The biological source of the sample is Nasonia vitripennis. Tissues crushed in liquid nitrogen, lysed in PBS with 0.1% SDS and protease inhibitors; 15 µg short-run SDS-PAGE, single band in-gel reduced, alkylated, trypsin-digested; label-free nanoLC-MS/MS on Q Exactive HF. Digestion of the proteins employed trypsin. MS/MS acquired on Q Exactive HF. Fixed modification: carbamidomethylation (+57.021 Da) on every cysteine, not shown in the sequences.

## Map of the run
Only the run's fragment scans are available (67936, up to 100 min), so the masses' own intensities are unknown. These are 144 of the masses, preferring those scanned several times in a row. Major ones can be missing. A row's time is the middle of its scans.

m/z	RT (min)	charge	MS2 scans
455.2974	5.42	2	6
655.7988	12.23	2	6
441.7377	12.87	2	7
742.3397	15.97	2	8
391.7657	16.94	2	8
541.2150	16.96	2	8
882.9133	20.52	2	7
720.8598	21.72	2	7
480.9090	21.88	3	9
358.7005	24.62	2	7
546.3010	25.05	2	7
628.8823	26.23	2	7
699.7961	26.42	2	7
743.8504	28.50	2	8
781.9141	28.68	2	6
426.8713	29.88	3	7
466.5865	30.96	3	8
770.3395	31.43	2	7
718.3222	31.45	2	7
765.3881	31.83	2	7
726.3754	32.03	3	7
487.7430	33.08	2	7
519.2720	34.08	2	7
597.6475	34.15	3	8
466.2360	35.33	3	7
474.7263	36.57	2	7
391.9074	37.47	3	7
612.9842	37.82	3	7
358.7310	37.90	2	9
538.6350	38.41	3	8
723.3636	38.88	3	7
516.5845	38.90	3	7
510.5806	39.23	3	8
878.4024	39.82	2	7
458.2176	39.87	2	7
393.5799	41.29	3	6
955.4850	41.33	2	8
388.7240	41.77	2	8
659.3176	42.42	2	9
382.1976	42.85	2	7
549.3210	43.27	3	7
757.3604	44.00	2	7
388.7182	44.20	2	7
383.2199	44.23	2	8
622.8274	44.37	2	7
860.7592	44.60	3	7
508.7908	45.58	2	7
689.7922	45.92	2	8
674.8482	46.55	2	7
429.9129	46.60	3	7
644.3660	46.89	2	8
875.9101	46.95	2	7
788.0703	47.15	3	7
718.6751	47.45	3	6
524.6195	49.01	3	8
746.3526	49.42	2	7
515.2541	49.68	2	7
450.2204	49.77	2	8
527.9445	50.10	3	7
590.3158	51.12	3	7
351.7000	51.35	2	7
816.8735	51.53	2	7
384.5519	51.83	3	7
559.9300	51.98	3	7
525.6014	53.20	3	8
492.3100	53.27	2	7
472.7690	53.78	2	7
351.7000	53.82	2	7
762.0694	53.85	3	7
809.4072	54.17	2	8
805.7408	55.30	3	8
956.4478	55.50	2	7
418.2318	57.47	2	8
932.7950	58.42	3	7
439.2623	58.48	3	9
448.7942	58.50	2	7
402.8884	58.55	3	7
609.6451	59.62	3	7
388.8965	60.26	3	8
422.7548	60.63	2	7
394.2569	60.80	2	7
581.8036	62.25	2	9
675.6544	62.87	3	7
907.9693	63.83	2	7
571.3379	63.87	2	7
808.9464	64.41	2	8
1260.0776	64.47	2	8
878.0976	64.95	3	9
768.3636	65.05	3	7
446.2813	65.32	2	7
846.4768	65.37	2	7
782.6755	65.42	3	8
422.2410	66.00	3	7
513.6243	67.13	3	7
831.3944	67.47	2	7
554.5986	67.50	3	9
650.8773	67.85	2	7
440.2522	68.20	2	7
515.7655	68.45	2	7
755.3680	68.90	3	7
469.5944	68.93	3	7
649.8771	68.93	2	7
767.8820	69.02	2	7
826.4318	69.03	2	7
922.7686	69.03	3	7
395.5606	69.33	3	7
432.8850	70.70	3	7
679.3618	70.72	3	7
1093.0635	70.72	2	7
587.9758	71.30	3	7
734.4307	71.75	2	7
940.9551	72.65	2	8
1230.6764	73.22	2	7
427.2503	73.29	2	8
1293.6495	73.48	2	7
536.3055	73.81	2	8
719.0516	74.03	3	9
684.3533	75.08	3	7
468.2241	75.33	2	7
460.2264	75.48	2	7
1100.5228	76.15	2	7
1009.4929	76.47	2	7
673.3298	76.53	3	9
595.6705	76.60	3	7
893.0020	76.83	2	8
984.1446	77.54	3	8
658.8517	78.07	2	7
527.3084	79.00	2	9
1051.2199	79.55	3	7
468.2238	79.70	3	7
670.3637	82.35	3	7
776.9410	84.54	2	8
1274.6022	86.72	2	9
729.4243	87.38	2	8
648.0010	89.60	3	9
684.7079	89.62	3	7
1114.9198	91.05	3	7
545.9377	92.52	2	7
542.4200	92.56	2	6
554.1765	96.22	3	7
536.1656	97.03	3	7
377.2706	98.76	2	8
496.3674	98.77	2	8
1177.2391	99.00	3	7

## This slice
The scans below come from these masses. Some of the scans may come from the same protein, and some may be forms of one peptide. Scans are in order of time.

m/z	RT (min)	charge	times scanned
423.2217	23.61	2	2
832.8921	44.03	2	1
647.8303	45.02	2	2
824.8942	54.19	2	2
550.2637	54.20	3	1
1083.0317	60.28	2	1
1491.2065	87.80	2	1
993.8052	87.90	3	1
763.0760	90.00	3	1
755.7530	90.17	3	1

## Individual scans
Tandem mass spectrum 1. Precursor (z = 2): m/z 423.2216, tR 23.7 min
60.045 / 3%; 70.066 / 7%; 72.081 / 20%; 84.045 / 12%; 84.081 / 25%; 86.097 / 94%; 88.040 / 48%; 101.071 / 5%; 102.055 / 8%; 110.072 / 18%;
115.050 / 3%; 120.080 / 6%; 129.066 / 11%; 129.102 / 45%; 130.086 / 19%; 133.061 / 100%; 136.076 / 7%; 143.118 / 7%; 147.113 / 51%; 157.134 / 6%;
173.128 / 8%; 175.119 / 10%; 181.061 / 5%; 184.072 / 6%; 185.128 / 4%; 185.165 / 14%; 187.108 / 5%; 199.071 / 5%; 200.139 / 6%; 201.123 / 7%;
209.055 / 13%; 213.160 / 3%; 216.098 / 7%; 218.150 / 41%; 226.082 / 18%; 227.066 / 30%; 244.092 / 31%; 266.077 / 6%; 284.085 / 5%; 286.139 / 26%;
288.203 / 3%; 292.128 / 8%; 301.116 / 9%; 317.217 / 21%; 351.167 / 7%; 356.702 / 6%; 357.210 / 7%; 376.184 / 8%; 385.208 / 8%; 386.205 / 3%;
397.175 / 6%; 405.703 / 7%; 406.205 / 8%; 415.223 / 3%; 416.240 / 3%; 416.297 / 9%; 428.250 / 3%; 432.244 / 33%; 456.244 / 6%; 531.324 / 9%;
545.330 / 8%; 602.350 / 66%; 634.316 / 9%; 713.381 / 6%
Top hit: DQGIDVAK, confident
Source protein: Heat shock 70 kDa protein cognate 5 (A0A7M7LL53)
Peaks accounted for: 72.081 is immonium V, 84.045 is immonium Q-NH3, 84.081 is immonium K-NH3, 86.097 is immonium L/I, 88.040 is a1, 101.071 is immonium Q, 129.102 is y1-H2O, 130.086 is y1-NH3, 147.113 is y1, 200.139 is y2-H2O, 201.123 is y2-NH3, 216.098 is a2, 218.150 is y2, 226.082 is b2-H2O, 227.066 is b2-NH3, 244.092 is b2, 284.085 is b3-NH3, 286.139 is internal-GID, 301.116 is b3, 317.217 is y3, 356.702 is y7-H2O++, 385.208 is internal-GIDV, 397.175 is b4-NH3, 415.223 is y4-NH3, 432.244 is y4, 545.330 is y5, 602.350 is y6, 713.381 is y7-NH3

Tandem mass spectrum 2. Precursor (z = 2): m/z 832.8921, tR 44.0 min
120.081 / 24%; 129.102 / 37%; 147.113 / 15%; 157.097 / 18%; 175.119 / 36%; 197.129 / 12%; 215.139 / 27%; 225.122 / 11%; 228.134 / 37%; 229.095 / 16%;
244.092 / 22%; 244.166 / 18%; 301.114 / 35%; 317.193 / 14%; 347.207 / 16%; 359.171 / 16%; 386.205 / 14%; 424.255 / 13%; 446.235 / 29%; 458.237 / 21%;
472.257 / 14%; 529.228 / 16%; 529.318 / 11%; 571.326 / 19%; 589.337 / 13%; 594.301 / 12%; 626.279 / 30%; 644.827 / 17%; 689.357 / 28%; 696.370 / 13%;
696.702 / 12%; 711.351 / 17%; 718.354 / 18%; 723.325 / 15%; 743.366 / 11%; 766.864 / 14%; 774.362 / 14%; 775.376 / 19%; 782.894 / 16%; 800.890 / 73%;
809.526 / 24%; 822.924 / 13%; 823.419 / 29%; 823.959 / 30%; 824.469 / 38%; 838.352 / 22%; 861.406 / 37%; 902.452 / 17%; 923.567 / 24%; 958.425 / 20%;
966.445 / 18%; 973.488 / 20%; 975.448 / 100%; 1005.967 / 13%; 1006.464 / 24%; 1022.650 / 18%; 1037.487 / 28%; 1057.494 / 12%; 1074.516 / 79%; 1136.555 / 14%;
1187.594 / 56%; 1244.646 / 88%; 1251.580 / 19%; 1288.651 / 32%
Relative to scan 1, this peptide measures about 819.34 Da heavier. Recurring here: that scan's b2 and b3. Moved by the same mass: that scan's y1 to 966.445 (y8 here), y2 to 1037.487 (y9 here), y3 to 1136.555 (y10 here), y4 to 1251.580 (y11 here).
Top hit: DQGIDVAKDAM(+15.99)AMQR, tentative or DQGIDVAKDAMAM(+15.99)QR, tentative
Same sequence; the site is what is uncertain.
Source protein: Heat shock 70 kDa protein cognate 5 (A0A7M7LL53)
Peaks accounted for under the best match: 175.119 is y1, 244.092 is b2, 301.114 is b3, 529.228 is b5, 711.351 is y13++, 723.325 is y6, 766.864 is y14-NH3++, 775.376 is y14++, 800.890 is p-CH4SO++, 838.352 is y7, 902.452 is y8-CH4SO, 966.445 is y8, 973.488 is y9-CH4SO, 1037.487 is y9, 1136.555 is y10, 1251.580 is y11
Looks chimeric with: VGAFTLVNGDKDEAAR, charge 2, m/z 831.92; its peaks: 157.097 is b2, 228.134 is b3, 317.193 is y3, 446.235 is y4, 589.337 is b6, 689.357 is y6, 861.406 is y8, 975.448 is y9, 1074.516 is y10, 1187.594 is y11, 1288.651 is y12

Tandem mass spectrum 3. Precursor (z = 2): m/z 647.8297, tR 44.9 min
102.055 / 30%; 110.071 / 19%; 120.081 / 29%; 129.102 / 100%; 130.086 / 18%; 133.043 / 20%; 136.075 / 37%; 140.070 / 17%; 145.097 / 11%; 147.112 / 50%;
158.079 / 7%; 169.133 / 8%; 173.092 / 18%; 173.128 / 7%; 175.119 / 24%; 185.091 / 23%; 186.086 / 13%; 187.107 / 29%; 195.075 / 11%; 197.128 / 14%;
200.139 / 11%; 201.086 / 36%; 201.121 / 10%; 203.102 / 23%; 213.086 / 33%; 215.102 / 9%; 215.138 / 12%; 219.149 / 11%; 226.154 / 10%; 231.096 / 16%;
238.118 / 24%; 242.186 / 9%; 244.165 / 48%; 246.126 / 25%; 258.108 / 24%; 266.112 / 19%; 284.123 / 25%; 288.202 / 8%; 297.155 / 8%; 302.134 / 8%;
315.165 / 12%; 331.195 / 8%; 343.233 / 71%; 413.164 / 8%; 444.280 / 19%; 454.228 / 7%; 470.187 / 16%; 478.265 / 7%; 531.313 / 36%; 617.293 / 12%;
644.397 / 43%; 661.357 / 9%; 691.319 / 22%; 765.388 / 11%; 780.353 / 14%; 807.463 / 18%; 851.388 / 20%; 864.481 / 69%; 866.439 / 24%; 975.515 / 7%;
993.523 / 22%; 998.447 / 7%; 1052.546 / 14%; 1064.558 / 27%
Top hit: ETAEGYLSTPVK, confident
Source protein: Heat shock 70 kDa protein cognate 5 (A0A7M7LL53)
Peaks accounted for: 102.055 is a1, 129.102 is y1-H2O, 130.086 is y1-NH3, 136.075 is immonium Y, 145.097 is internal-TA-CO, 147.112 is y1, 169.133 is internal-PV-CO, 173.092 is internal-TA, 173.128 is internal-LS-CO, 197.128 is internal-PV, 201.086 is internal-AE, 201.121 is internal-LS, 203.102 is a2, 213.086 is b2-H2O, 231.096 is b2, 258.108 is internal-AEG, 284.123 is b3-H2O, 302.134 is b3, 343.233 is y3, 413.164 is b4-H2O, 444.280 is y4, 470.187 is b5-H2O, 531.313 is y5, 644.397 is y6, 807.463 is y7, 864.481 is y8, 975.515 is y9-H2O, 993.523 is y9, 1064.558 is y10

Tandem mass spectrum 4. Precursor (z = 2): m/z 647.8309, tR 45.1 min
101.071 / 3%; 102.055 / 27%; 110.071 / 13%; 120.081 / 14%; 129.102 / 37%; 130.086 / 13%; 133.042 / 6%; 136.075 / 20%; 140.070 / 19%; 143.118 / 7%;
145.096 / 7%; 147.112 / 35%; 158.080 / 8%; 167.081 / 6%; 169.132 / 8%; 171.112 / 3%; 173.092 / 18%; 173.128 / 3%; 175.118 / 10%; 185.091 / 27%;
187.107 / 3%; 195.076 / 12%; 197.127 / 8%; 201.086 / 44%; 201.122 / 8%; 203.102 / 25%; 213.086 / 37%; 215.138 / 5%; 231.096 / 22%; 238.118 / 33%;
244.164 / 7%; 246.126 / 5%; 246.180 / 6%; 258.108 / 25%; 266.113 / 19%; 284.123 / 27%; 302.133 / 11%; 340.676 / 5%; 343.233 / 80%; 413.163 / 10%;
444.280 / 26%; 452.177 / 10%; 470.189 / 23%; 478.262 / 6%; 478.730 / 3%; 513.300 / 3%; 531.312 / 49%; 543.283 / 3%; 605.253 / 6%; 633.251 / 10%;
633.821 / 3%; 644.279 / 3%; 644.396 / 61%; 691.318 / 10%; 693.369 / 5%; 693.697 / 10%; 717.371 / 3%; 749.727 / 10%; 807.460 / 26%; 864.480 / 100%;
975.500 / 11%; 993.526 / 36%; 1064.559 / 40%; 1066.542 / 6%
The same precursor as scan 3 and at about the same time. Shared peaks include scan 3's y3, y4, y5, y6, y7, y8, y9 and y10.
Top hit: ETAEGYLSTPVK, confident
Source protein: Heat shock 70 kDa protein cognate 5 (A0A7M7LL53)
Peaks accounted for: 102.055 is a1, 129.102 is y1-H2O, 130.086 is y1-NH3, 136.075 is immonium Y, 145.096 is internal-TA-CO, 147.112 is y1, 169.132 is internal-PV-CO, 173.092 is internal-TA, 173.128 is internal-LS-CO, 197.127 is internal-PV, 201.086 is internal-AE, 201.122 is internal-LS, 203.102 is a2, 213.086 is b2-H2O, 231.096 is b2, 246.180 is y2, 258.108 is internal-AEG, 284.123 is b3-H2O, 302.133 is b3, 343.233 is y3, 413.163 is b4-H2O, 444.280 is y4, 470.189 is b5-H2O, 513.300 is y5-H2O, 531.312 is y5, 633.251 is b6-H2O, 644.396 is y6, 807.460 is y7, 864.480 is y8, 993.526 is y9, 1064.559 is y10

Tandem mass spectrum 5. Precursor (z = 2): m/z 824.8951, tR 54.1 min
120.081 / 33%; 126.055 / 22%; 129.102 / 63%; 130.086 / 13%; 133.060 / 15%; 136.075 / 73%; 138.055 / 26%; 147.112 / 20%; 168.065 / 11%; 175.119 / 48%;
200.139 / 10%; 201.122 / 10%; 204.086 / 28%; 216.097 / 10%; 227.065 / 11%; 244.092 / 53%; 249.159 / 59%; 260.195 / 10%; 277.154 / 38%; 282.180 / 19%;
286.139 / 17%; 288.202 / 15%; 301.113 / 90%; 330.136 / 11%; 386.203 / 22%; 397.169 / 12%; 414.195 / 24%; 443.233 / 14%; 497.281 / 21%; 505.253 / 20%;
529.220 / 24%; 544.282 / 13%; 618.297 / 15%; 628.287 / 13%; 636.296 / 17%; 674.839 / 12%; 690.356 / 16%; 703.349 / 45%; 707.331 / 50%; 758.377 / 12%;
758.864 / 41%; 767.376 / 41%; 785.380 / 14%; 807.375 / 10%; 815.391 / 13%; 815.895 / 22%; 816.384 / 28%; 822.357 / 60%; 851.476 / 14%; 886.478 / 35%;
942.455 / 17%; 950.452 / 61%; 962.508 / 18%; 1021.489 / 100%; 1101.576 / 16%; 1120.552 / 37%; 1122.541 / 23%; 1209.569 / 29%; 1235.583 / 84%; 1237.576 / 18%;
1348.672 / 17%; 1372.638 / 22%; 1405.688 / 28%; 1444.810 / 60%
Relative to scan 1, this peptide measures about 803.35 Da heavier. Shared peaks include that scan's b2 and b3. Moved by the same mass: that scan's y1 to 950.452 (y8 here), y2 to 1021.489 (y9 here), y3 to 1120.552 (y10 here), y4 to 1235.583 (y11 here), y5 to 1348.672 (y12 here).
Top hit: DQGIDVAKDAMAMQR, confident
Source protein: Heat shock 70 kDa protein cognate 5 (A0A7M7LL53)
Peaks accounted for: 175.119 is y1, 200.139 is internal-AK, 216.097 is a2, 227.065 is b2-NH3, 244.092 is b2, 286.139 is internal-GID, 301.113 is b3, 386.203 is a4, 397.169 is b4-NH3, 414.195 is b4, 505.253 is y4, 529.220 is b5, 618.297 is y11++, 628.287 is b6, 636.296 is y5, 674.839 is y12++, 703.349 is y13++, 707.331 is y6, 758.377 is y14-H2O++, 758.864 is y14-NH3++, 767.376 is y14++, 815.895 is p-H2O++, 816.384 is p-NH3++, 822.357 is y7, 942.455 is b9, 950.452 is y8, 1021.489 is y9, 1120.552 is y10, 1235.583 is y11, 1348.672 is y12, 1405.688 is y13

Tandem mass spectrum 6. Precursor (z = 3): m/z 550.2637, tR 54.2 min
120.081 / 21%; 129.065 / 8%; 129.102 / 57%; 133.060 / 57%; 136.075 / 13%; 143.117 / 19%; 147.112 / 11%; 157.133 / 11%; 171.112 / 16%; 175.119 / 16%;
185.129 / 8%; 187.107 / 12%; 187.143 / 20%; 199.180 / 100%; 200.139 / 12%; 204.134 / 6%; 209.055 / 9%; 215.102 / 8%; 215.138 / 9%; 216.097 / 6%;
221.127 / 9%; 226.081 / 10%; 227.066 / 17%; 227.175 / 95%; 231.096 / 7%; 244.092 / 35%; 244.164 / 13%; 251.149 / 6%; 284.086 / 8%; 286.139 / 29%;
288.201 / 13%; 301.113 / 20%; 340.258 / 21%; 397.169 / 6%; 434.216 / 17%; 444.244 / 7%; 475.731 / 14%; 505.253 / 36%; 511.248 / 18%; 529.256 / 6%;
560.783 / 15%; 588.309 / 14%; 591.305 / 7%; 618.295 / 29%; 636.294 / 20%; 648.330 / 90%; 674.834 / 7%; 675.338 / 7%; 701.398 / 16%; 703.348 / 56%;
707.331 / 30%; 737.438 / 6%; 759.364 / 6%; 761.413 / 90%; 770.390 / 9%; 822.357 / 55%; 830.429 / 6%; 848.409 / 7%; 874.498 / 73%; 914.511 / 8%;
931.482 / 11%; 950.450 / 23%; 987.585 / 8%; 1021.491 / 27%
The same neutral mass as scan 5, at another charge and at about the same time. The peaks in common include that scan's y5, y6, y7, y8, y9, y11++, y12++ and y13++.
Top hit: DQGIDVAKDAMAMQR, confident
Source protein: Heat shock 70 kDa protein cognate 5 (A0A7M7LL53)
Peaks accounted for: 175.119 is y1, 216.097 is a2, 226.081 is b2-H2O, 227.066 is b2-NH3, 244.092 is b2, 284.086 is b3-NH3, 286.139 is internal-GID, 301.113 is b3, 397.169 is b4-NH3, 434.216 is y3, 475.731 is y8++, 505.253 is y4, 511.248 is y9++, 560.783 is y10++, 618.295 is y11++, 636.294 is y5, 674.834 is y12++, 675.338 is y12++ isotope, 703.348 is y13++, 707.331 is y6, 822.357 is y7, 950.450 is y8, 1021.491 is y9

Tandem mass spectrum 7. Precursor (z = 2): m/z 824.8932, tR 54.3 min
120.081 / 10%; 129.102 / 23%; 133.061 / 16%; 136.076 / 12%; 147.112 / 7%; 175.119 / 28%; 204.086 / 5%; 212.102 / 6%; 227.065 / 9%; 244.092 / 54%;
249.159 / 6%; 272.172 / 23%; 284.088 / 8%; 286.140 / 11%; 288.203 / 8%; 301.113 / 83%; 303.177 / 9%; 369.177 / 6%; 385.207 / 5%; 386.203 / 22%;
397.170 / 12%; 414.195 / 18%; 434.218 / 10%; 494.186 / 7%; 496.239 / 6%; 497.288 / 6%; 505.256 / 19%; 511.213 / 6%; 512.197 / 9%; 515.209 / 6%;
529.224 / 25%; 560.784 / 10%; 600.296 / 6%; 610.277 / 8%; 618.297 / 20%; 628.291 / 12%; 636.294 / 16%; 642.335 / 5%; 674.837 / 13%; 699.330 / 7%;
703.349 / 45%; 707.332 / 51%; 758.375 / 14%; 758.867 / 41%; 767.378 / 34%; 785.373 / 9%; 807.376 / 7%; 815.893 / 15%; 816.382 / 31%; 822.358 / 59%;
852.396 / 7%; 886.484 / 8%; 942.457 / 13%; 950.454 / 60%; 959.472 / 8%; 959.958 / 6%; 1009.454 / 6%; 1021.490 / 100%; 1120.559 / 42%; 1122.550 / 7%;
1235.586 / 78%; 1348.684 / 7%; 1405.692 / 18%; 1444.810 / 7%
Same neutral mass as scan 6, at another charge and at about the same time. Recurring here: that scan's y6, y7, y8, y9, y10++, y11++, y12++ and y13++.
Top hit: DQGIDVAKDAMAMQR, confident
Source protein: Heat shock 70 kDa protein cognate 5 (A0A7M7LL53)
Peaks accounted for: 175.119 is y1, 227.065 is b2-NH3, 244.092 is b2, 284.088 is b3-NH3, 286.140 is internal-GID, 301.113 is b3, 303.177 is y2, 385.207 is internal-GIDV, 386.203 is a4, 397.170 is b4-NH3, 414.195 is b4, 434.218 is y3, 505.256 is y4, 511.213 is b5-H2O, 512.197 is b5-NH3, 529.224 is b5, 560.784 is y10++, 600.296 is a6, 610.277 is b6-H2O, 618.297 is y11++, 628.291 is b6, 636.294 is y5, 674.837 is y12++, 699.330 is b7, 703.349 is y13++, 707.332 is y6, 758.375 is y14-H2O++, 758.867 is y14-NH3++, 767.378 is y14++, 815.893 is p-H2O++, 816.382 is p-NH3++, 822.358 is y7, 942.457 is b9, 950.454 is y8, 1021.490 is y9, 1120.559 is y10, 1235.586 is y11, 1405.692 is y13

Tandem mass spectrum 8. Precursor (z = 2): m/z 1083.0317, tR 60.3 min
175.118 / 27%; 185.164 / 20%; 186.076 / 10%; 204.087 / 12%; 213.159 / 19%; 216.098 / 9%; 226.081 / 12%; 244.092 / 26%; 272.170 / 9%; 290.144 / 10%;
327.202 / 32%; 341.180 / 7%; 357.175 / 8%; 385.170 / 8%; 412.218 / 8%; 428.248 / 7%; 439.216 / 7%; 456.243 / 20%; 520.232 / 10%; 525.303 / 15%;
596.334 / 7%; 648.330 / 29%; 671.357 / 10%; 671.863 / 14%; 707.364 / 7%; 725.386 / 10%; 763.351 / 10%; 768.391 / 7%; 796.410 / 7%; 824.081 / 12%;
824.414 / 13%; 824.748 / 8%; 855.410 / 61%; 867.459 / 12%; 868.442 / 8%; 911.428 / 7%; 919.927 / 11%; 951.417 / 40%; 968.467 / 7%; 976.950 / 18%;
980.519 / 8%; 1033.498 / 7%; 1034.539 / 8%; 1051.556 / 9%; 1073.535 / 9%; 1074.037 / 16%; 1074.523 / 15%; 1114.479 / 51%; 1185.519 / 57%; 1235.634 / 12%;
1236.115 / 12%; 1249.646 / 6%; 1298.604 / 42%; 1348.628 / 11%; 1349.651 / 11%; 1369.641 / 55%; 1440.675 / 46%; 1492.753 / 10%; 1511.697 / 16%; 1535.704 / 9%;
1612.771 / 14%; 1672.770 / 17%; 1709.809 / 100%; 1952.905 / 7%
Top hit: VINEPTAAALAYGMDKTEDR, confident
Source protein: Heat shock 70 kDa protein cognate 5 (A0A7M7LL53)
Peaks accounted for: 175.118 is y1, 185.164 is a2, 213.159 is b2, 216.098 is internal-NE-CO, 226.081 is internal-NE-H2O, 244.092 is internal-NE, 290.144 is y2, 327.202 is b3, 341.180 is internal-PTAA, 357.175 is internal-INE, 412.218 is internal-PTAAA, 428.248 is a4, 439.216 is b4-NH3, 456.243 is b4, 520.232 is y4, 525.303 is internal-PTAAAL, 648.330 is y5, 707.364 is b7-H2O, 725.386 is b7, 763.351 is y6, 796.410 is b8, 855.410 is y16++, 867.459 is b9, 911.428 is y17-NH3++, 919.927 is y17++, 951.417 is y8, 976.950 is y18++, 1033.498 is y19++, 1034.539 is b11-NH3, 1074.037 is p-H2O++, 1074.523 is p-NH3++, 1114.479 is y9, 1185.519 is y10, 1298.604 is y11, 1369.641 is y12, 1440.675 is y13, 1511.697 is y14, 1612.771 is y15, 1709.809 is y16, 1952.905 is y18

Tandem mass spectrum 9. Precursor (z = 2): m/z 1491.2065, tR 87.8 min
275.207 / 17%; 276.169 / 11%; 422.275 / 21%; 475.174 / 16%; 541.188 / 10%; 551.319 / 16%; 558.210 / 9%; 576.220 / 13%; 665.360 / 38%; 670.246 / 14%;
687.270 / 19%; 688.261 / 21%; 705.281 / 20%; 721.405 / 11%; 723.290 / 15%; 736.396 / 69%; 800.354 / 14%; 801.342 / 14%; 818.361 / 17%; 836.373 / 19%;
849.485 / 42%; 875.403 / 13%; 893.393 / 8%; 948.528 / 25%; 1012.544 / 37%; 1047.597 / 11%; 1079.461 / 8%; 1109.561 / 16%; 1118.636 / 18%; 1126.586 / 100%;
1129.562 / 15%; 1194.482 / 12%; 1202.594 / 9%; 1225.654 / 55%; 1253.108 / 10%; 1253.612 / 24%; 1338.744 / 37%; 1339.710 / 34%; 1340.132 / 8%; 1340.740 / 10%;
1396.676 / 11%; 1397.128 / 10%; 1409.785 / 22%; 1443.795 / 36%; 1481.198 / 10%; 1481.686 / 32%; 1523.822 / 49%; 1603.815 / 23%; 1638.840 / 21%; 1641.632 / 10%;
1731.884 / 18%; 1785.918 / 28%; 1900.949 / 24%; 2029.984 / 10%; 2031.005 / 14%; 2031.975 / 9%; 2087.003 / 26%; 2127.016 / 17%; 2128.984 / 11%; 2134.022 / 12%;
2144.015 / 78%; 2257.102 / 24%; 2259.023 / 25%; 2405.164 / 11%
Top hit: STNGDTFLGGEDFDNALVNYLANEFKK with an M+2 precursor, confident
Source protein: Heat shock 70 kDa protein cognate 5 (A0A7M7LL53)
Peaks accounted for: 275.207 is y2, 276.169 is internal-FK, 422.275 is y3, 475.174 is b5, 551.319 is y4, 558.210 is b6-H2O, 576.220 is b6, 665.360 is y5, 705.281 is b7-H2O, 723.290 is b7, 736.396 is y6, 818.361 is b8-H2O, 836.373 is b8, 849.485 is y7, 875.403 is b9-H2O, 893.393 is b9, 1012.544 is y8, 1079.461 is b11, 1109.561 is y9-NH3, 1126.586 is y9, 1194.482 is b12, 1202.594 is y21++, 1225.654 is y10, 1253.108 is y22++, 1253.612 is y22++ isotope, 1338.744 is y11, 1409.785 is y12, 1481.198 is p-H2O++, 1481.686 is p-NH3++, 1523.822 is y13, 1638.840 is y14, 1785.918 is y15, 1900.949 is y16, 2029.984 is y17, 2087.003 is y18, 2127.016 is y19-NH3, 2144.015 is y19, 2257.102 is y20

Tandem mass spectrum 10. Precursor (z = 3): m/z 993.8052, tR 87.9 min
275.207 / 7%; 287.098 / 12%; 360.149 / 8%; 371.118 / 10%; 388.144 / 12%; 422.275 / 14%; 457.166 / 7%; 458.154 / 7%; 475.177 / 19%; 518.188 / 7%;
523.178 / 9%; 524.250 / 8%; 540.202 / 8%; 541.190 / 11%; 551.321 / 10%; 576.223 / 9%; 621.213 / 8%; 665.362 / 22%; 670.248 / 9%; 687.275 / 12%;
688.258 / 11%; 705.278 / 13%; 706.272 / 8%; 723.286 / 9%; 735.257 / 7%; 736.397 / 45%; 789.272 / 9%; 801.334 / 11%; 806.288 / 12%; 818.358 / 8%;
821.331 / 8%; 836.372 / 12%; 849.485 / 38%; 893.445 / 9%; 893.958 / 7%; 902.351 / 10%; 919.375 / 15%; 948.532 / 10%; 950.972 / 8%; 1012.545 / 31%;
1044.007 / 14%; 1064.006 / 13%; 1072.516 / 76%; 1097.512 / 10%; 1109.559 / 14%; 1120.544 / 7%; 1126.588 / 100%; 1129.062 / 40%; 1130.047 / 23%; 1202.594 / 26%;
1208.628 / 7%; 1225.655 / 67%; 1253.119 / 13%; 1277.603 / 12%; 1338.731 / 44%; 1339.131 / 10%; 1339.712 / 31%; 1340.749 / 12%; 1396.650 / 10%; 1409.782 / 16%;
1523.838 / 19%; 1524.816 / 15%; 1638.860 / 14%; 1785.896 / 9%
Top hit: STNGDTFLGGEDFDNALVNYLANEFKK, confident
Source protein: Heat shock 70 kDa protein cognate 5 (A0A7M7LL53)
Peaks accounted for: 275.207 is y2, 287.098 is internal-NGD, 360.149 is b4, 388.144 is internal-TNGD, 422.275 is y3, 457.166 is b5-H2O, 458.154 is b5-NH3, 475.177 is b5, 551.321 is y4, 576.223 is b6, 665.362 is y5, 705.278 is b7-H2O, 706.272 is b7-NH3, 723.286 is b7, 736.397 is y6, 818.358 is b8-H2O, 836.372 is b8, 849.485 is y7, 893.445 is y15++, 950.972 is y16++, 1012.545 is y8, 1044.007 is y18++, 1064.006 is y19-NH3++, 1072.516 is y19++, 1109.559 is y9-NH3, 1120.544 is y20-NH3++, 1126.588 is y9, 1129.062 is y20++, 1202.594 is y21++, 1208.628 is y10-NH3, 1225.655 is y10, 1253.119 is y22++, 1338.731 is y11, 1339.131 is y24++, 1409.782 is y12, 1523.838 is y13, 1638.860 is y14, 1785.896 is y15

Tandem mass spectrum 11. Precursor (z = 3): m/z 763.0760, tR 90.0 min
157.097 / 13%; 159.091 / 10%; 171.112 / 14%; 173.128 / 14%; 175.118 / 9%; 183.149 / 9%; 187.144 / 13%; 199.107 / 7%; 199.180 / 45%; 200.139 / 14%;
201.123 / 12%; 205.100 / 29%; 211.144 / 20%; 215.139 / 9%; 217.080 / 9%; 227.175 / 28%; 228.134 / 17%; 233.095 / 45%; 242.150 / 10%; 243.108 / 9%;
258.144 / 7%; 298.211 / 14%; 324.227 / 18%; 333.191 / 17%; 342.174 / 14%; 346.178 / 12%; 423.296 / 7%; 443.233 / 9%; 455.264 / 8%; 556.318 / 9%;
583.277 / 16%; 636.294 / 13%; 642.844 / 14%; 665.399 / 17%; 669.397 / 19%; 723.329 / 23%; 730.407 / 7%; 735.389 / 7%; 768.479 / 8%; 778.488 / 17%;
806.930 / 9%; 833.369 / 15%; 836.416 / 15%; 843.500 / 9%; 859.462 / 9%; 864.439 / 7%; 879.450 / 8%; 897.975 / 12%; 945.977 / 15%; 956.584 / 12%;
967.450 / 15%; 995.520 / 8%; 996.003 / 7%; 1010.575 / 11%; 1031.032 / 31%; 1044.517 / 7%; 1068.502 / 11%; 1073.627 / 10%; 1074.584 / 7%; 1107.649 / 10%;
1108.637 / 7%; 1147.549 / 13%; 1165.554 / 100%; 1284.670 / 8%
Top hit: IIAVYDLGGGTFDISILEIQK, carrying a sodium ion in place of a proton (+21.982 Da) at an undetermined site, doubtful
Source protein: Heat shock 70 kDa protein cognate 5 (A0A7M7LL53), if the peptide is right
Peaks accounted for: 199.180 is a2, 227.175 is b2, 258.144 is y2-NH3, 298.211 is b3, 806.930 is y15++, 864.439 is y16++, 945.977 is y17++, 995.520 is y18++, 1031.032 is y19++

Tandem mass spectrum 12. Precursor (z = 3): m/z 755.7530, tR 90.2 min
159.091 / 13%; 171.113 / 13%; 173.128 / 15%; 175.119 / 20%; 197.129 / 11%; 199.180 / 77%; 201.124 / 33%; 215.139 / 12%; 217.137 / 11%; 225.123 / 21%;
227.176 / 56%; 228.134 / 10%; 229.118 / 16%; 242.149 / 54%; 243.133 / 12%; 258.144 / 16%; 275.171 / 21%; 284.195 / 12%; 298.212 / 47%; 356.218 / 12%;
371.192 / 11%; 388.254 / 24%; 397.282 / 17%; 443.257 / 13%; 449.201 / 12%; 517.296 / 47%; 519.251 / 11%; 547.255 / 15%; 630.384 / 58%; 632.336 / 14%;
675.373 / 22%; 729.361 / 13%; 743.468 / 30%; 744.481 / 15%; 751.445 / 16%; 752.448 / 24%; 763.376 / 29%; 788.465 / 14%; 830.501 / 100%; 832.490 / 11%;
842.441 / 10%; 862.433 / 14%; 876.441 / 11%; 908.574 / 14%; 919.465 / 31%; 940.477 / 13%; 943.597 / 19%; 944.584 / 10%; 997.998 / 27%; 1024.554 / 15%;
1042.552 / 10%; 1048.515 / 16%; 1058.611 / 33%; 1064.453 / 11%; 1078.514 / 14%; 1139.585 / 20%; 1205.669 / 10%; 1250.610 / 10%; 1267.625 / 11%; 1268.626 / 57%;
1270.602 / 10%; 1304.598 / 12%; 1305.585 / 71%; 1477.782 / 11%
Top hit: IIAVYDLGGGTFDISILEIQK, confident
Source protein: Heat shock 70 kDa protein cognate 5 (A0A7M7LL53)
Peaks accounted for: 171.113 is internal-AV, 173.128 is internal-IS-CO, 199.180 is a2, 201.124 is internal-IS, 215.139 is internal-LE-CO, 225.123 is internal-LE-H2O, 227.176 is b2, 228.134 is internal-LGG, 229.118 is internal-DL, 242.149 is internal-IQ, 243.133 is internal-LE, 258.144 is y2-NH3, 275.171 is y2, 284.195 is internal-IAV, 298.212 is b3, 356.218 is internal-ILE, 371.192 is internal-EIQ, 388.254 is y3, 397.282 is b4, 449.201 is internal-AVYD, 517.296 is y4, 630.384 is y5, 675.373 is b6, 743.468 is y6, 788.465 is b7, 830.501 is y7, 943.597 is y8, 1042.552 is b11-H2O, 1058.611 is y9, 1205.669 is y10, 1477.782 is y14

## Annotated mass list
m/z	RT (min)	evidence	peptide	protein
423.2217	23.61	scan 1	DQGIDVAK	Heat shock 70 kDa protein cognate 5 (A0A7M7LL53)
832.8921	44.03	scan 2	DQGIDVAKDAM(+15.99)AMQR (site uncertain)	Heat shock 70 kDa protein cognate 5 (A0A7M7LL53)
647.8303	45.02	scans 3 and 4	ETAEGYLSTPVK	Heat shock 70 kDa protein cognate 5 (A0A7M7LL53)
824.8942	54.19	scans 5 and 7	DQGIDVAKDAMAMQR	Heat shock 70 kDa protein cognate 5 (A0A7M7LL53)
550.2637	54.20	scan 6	DQGIDVAKDAMAMQR	Heat shock 70 kDa protein cognate 5 (A0A7M7LL53)
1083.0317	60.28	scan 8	VINEPTAAALAYGMDKTEDR	Heat shock 70 kDa protein cognate 5 (A0A7M7LL53)
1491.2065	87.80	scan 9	STNGDTFLGGEDFDNALVNYLANEFKK with an M+2 precursor	Heat shock 70 kDa protein cognate 5 (A0A7M7LL53)
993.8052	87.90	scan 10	STNGDTFLGGEDFDNALVNYLANEFKK	Heat shock 70 kDa protein cognate 5 (A0A7M7LL53)
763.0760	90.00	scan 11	IIAVYDLGGGTFDISILEIQK and a sodium ion in place of a proton (+21.982 Da), position not fixed by the fragments (only a guess)	Heat shock 70 kDa protein cognate 5 (A0A7M7LL53), if the peptide is right
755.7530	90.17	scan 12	IIAVYDLGGGTFDISILEIQK	Heat shock 70 kDa protein cognate 5 (A0A7M7LL53)

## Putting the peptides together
- Scans 1, 2, 3, 4, 5, 6, 7, 8, 9, 10 and 12: 6 peptides of Heat shock 70 kDa protein cognate 5 (A0A7M7LL53). These scans cover residues 181-192, 224-264 and 271-312 of its 687 residues. Scan 11 may belong here too.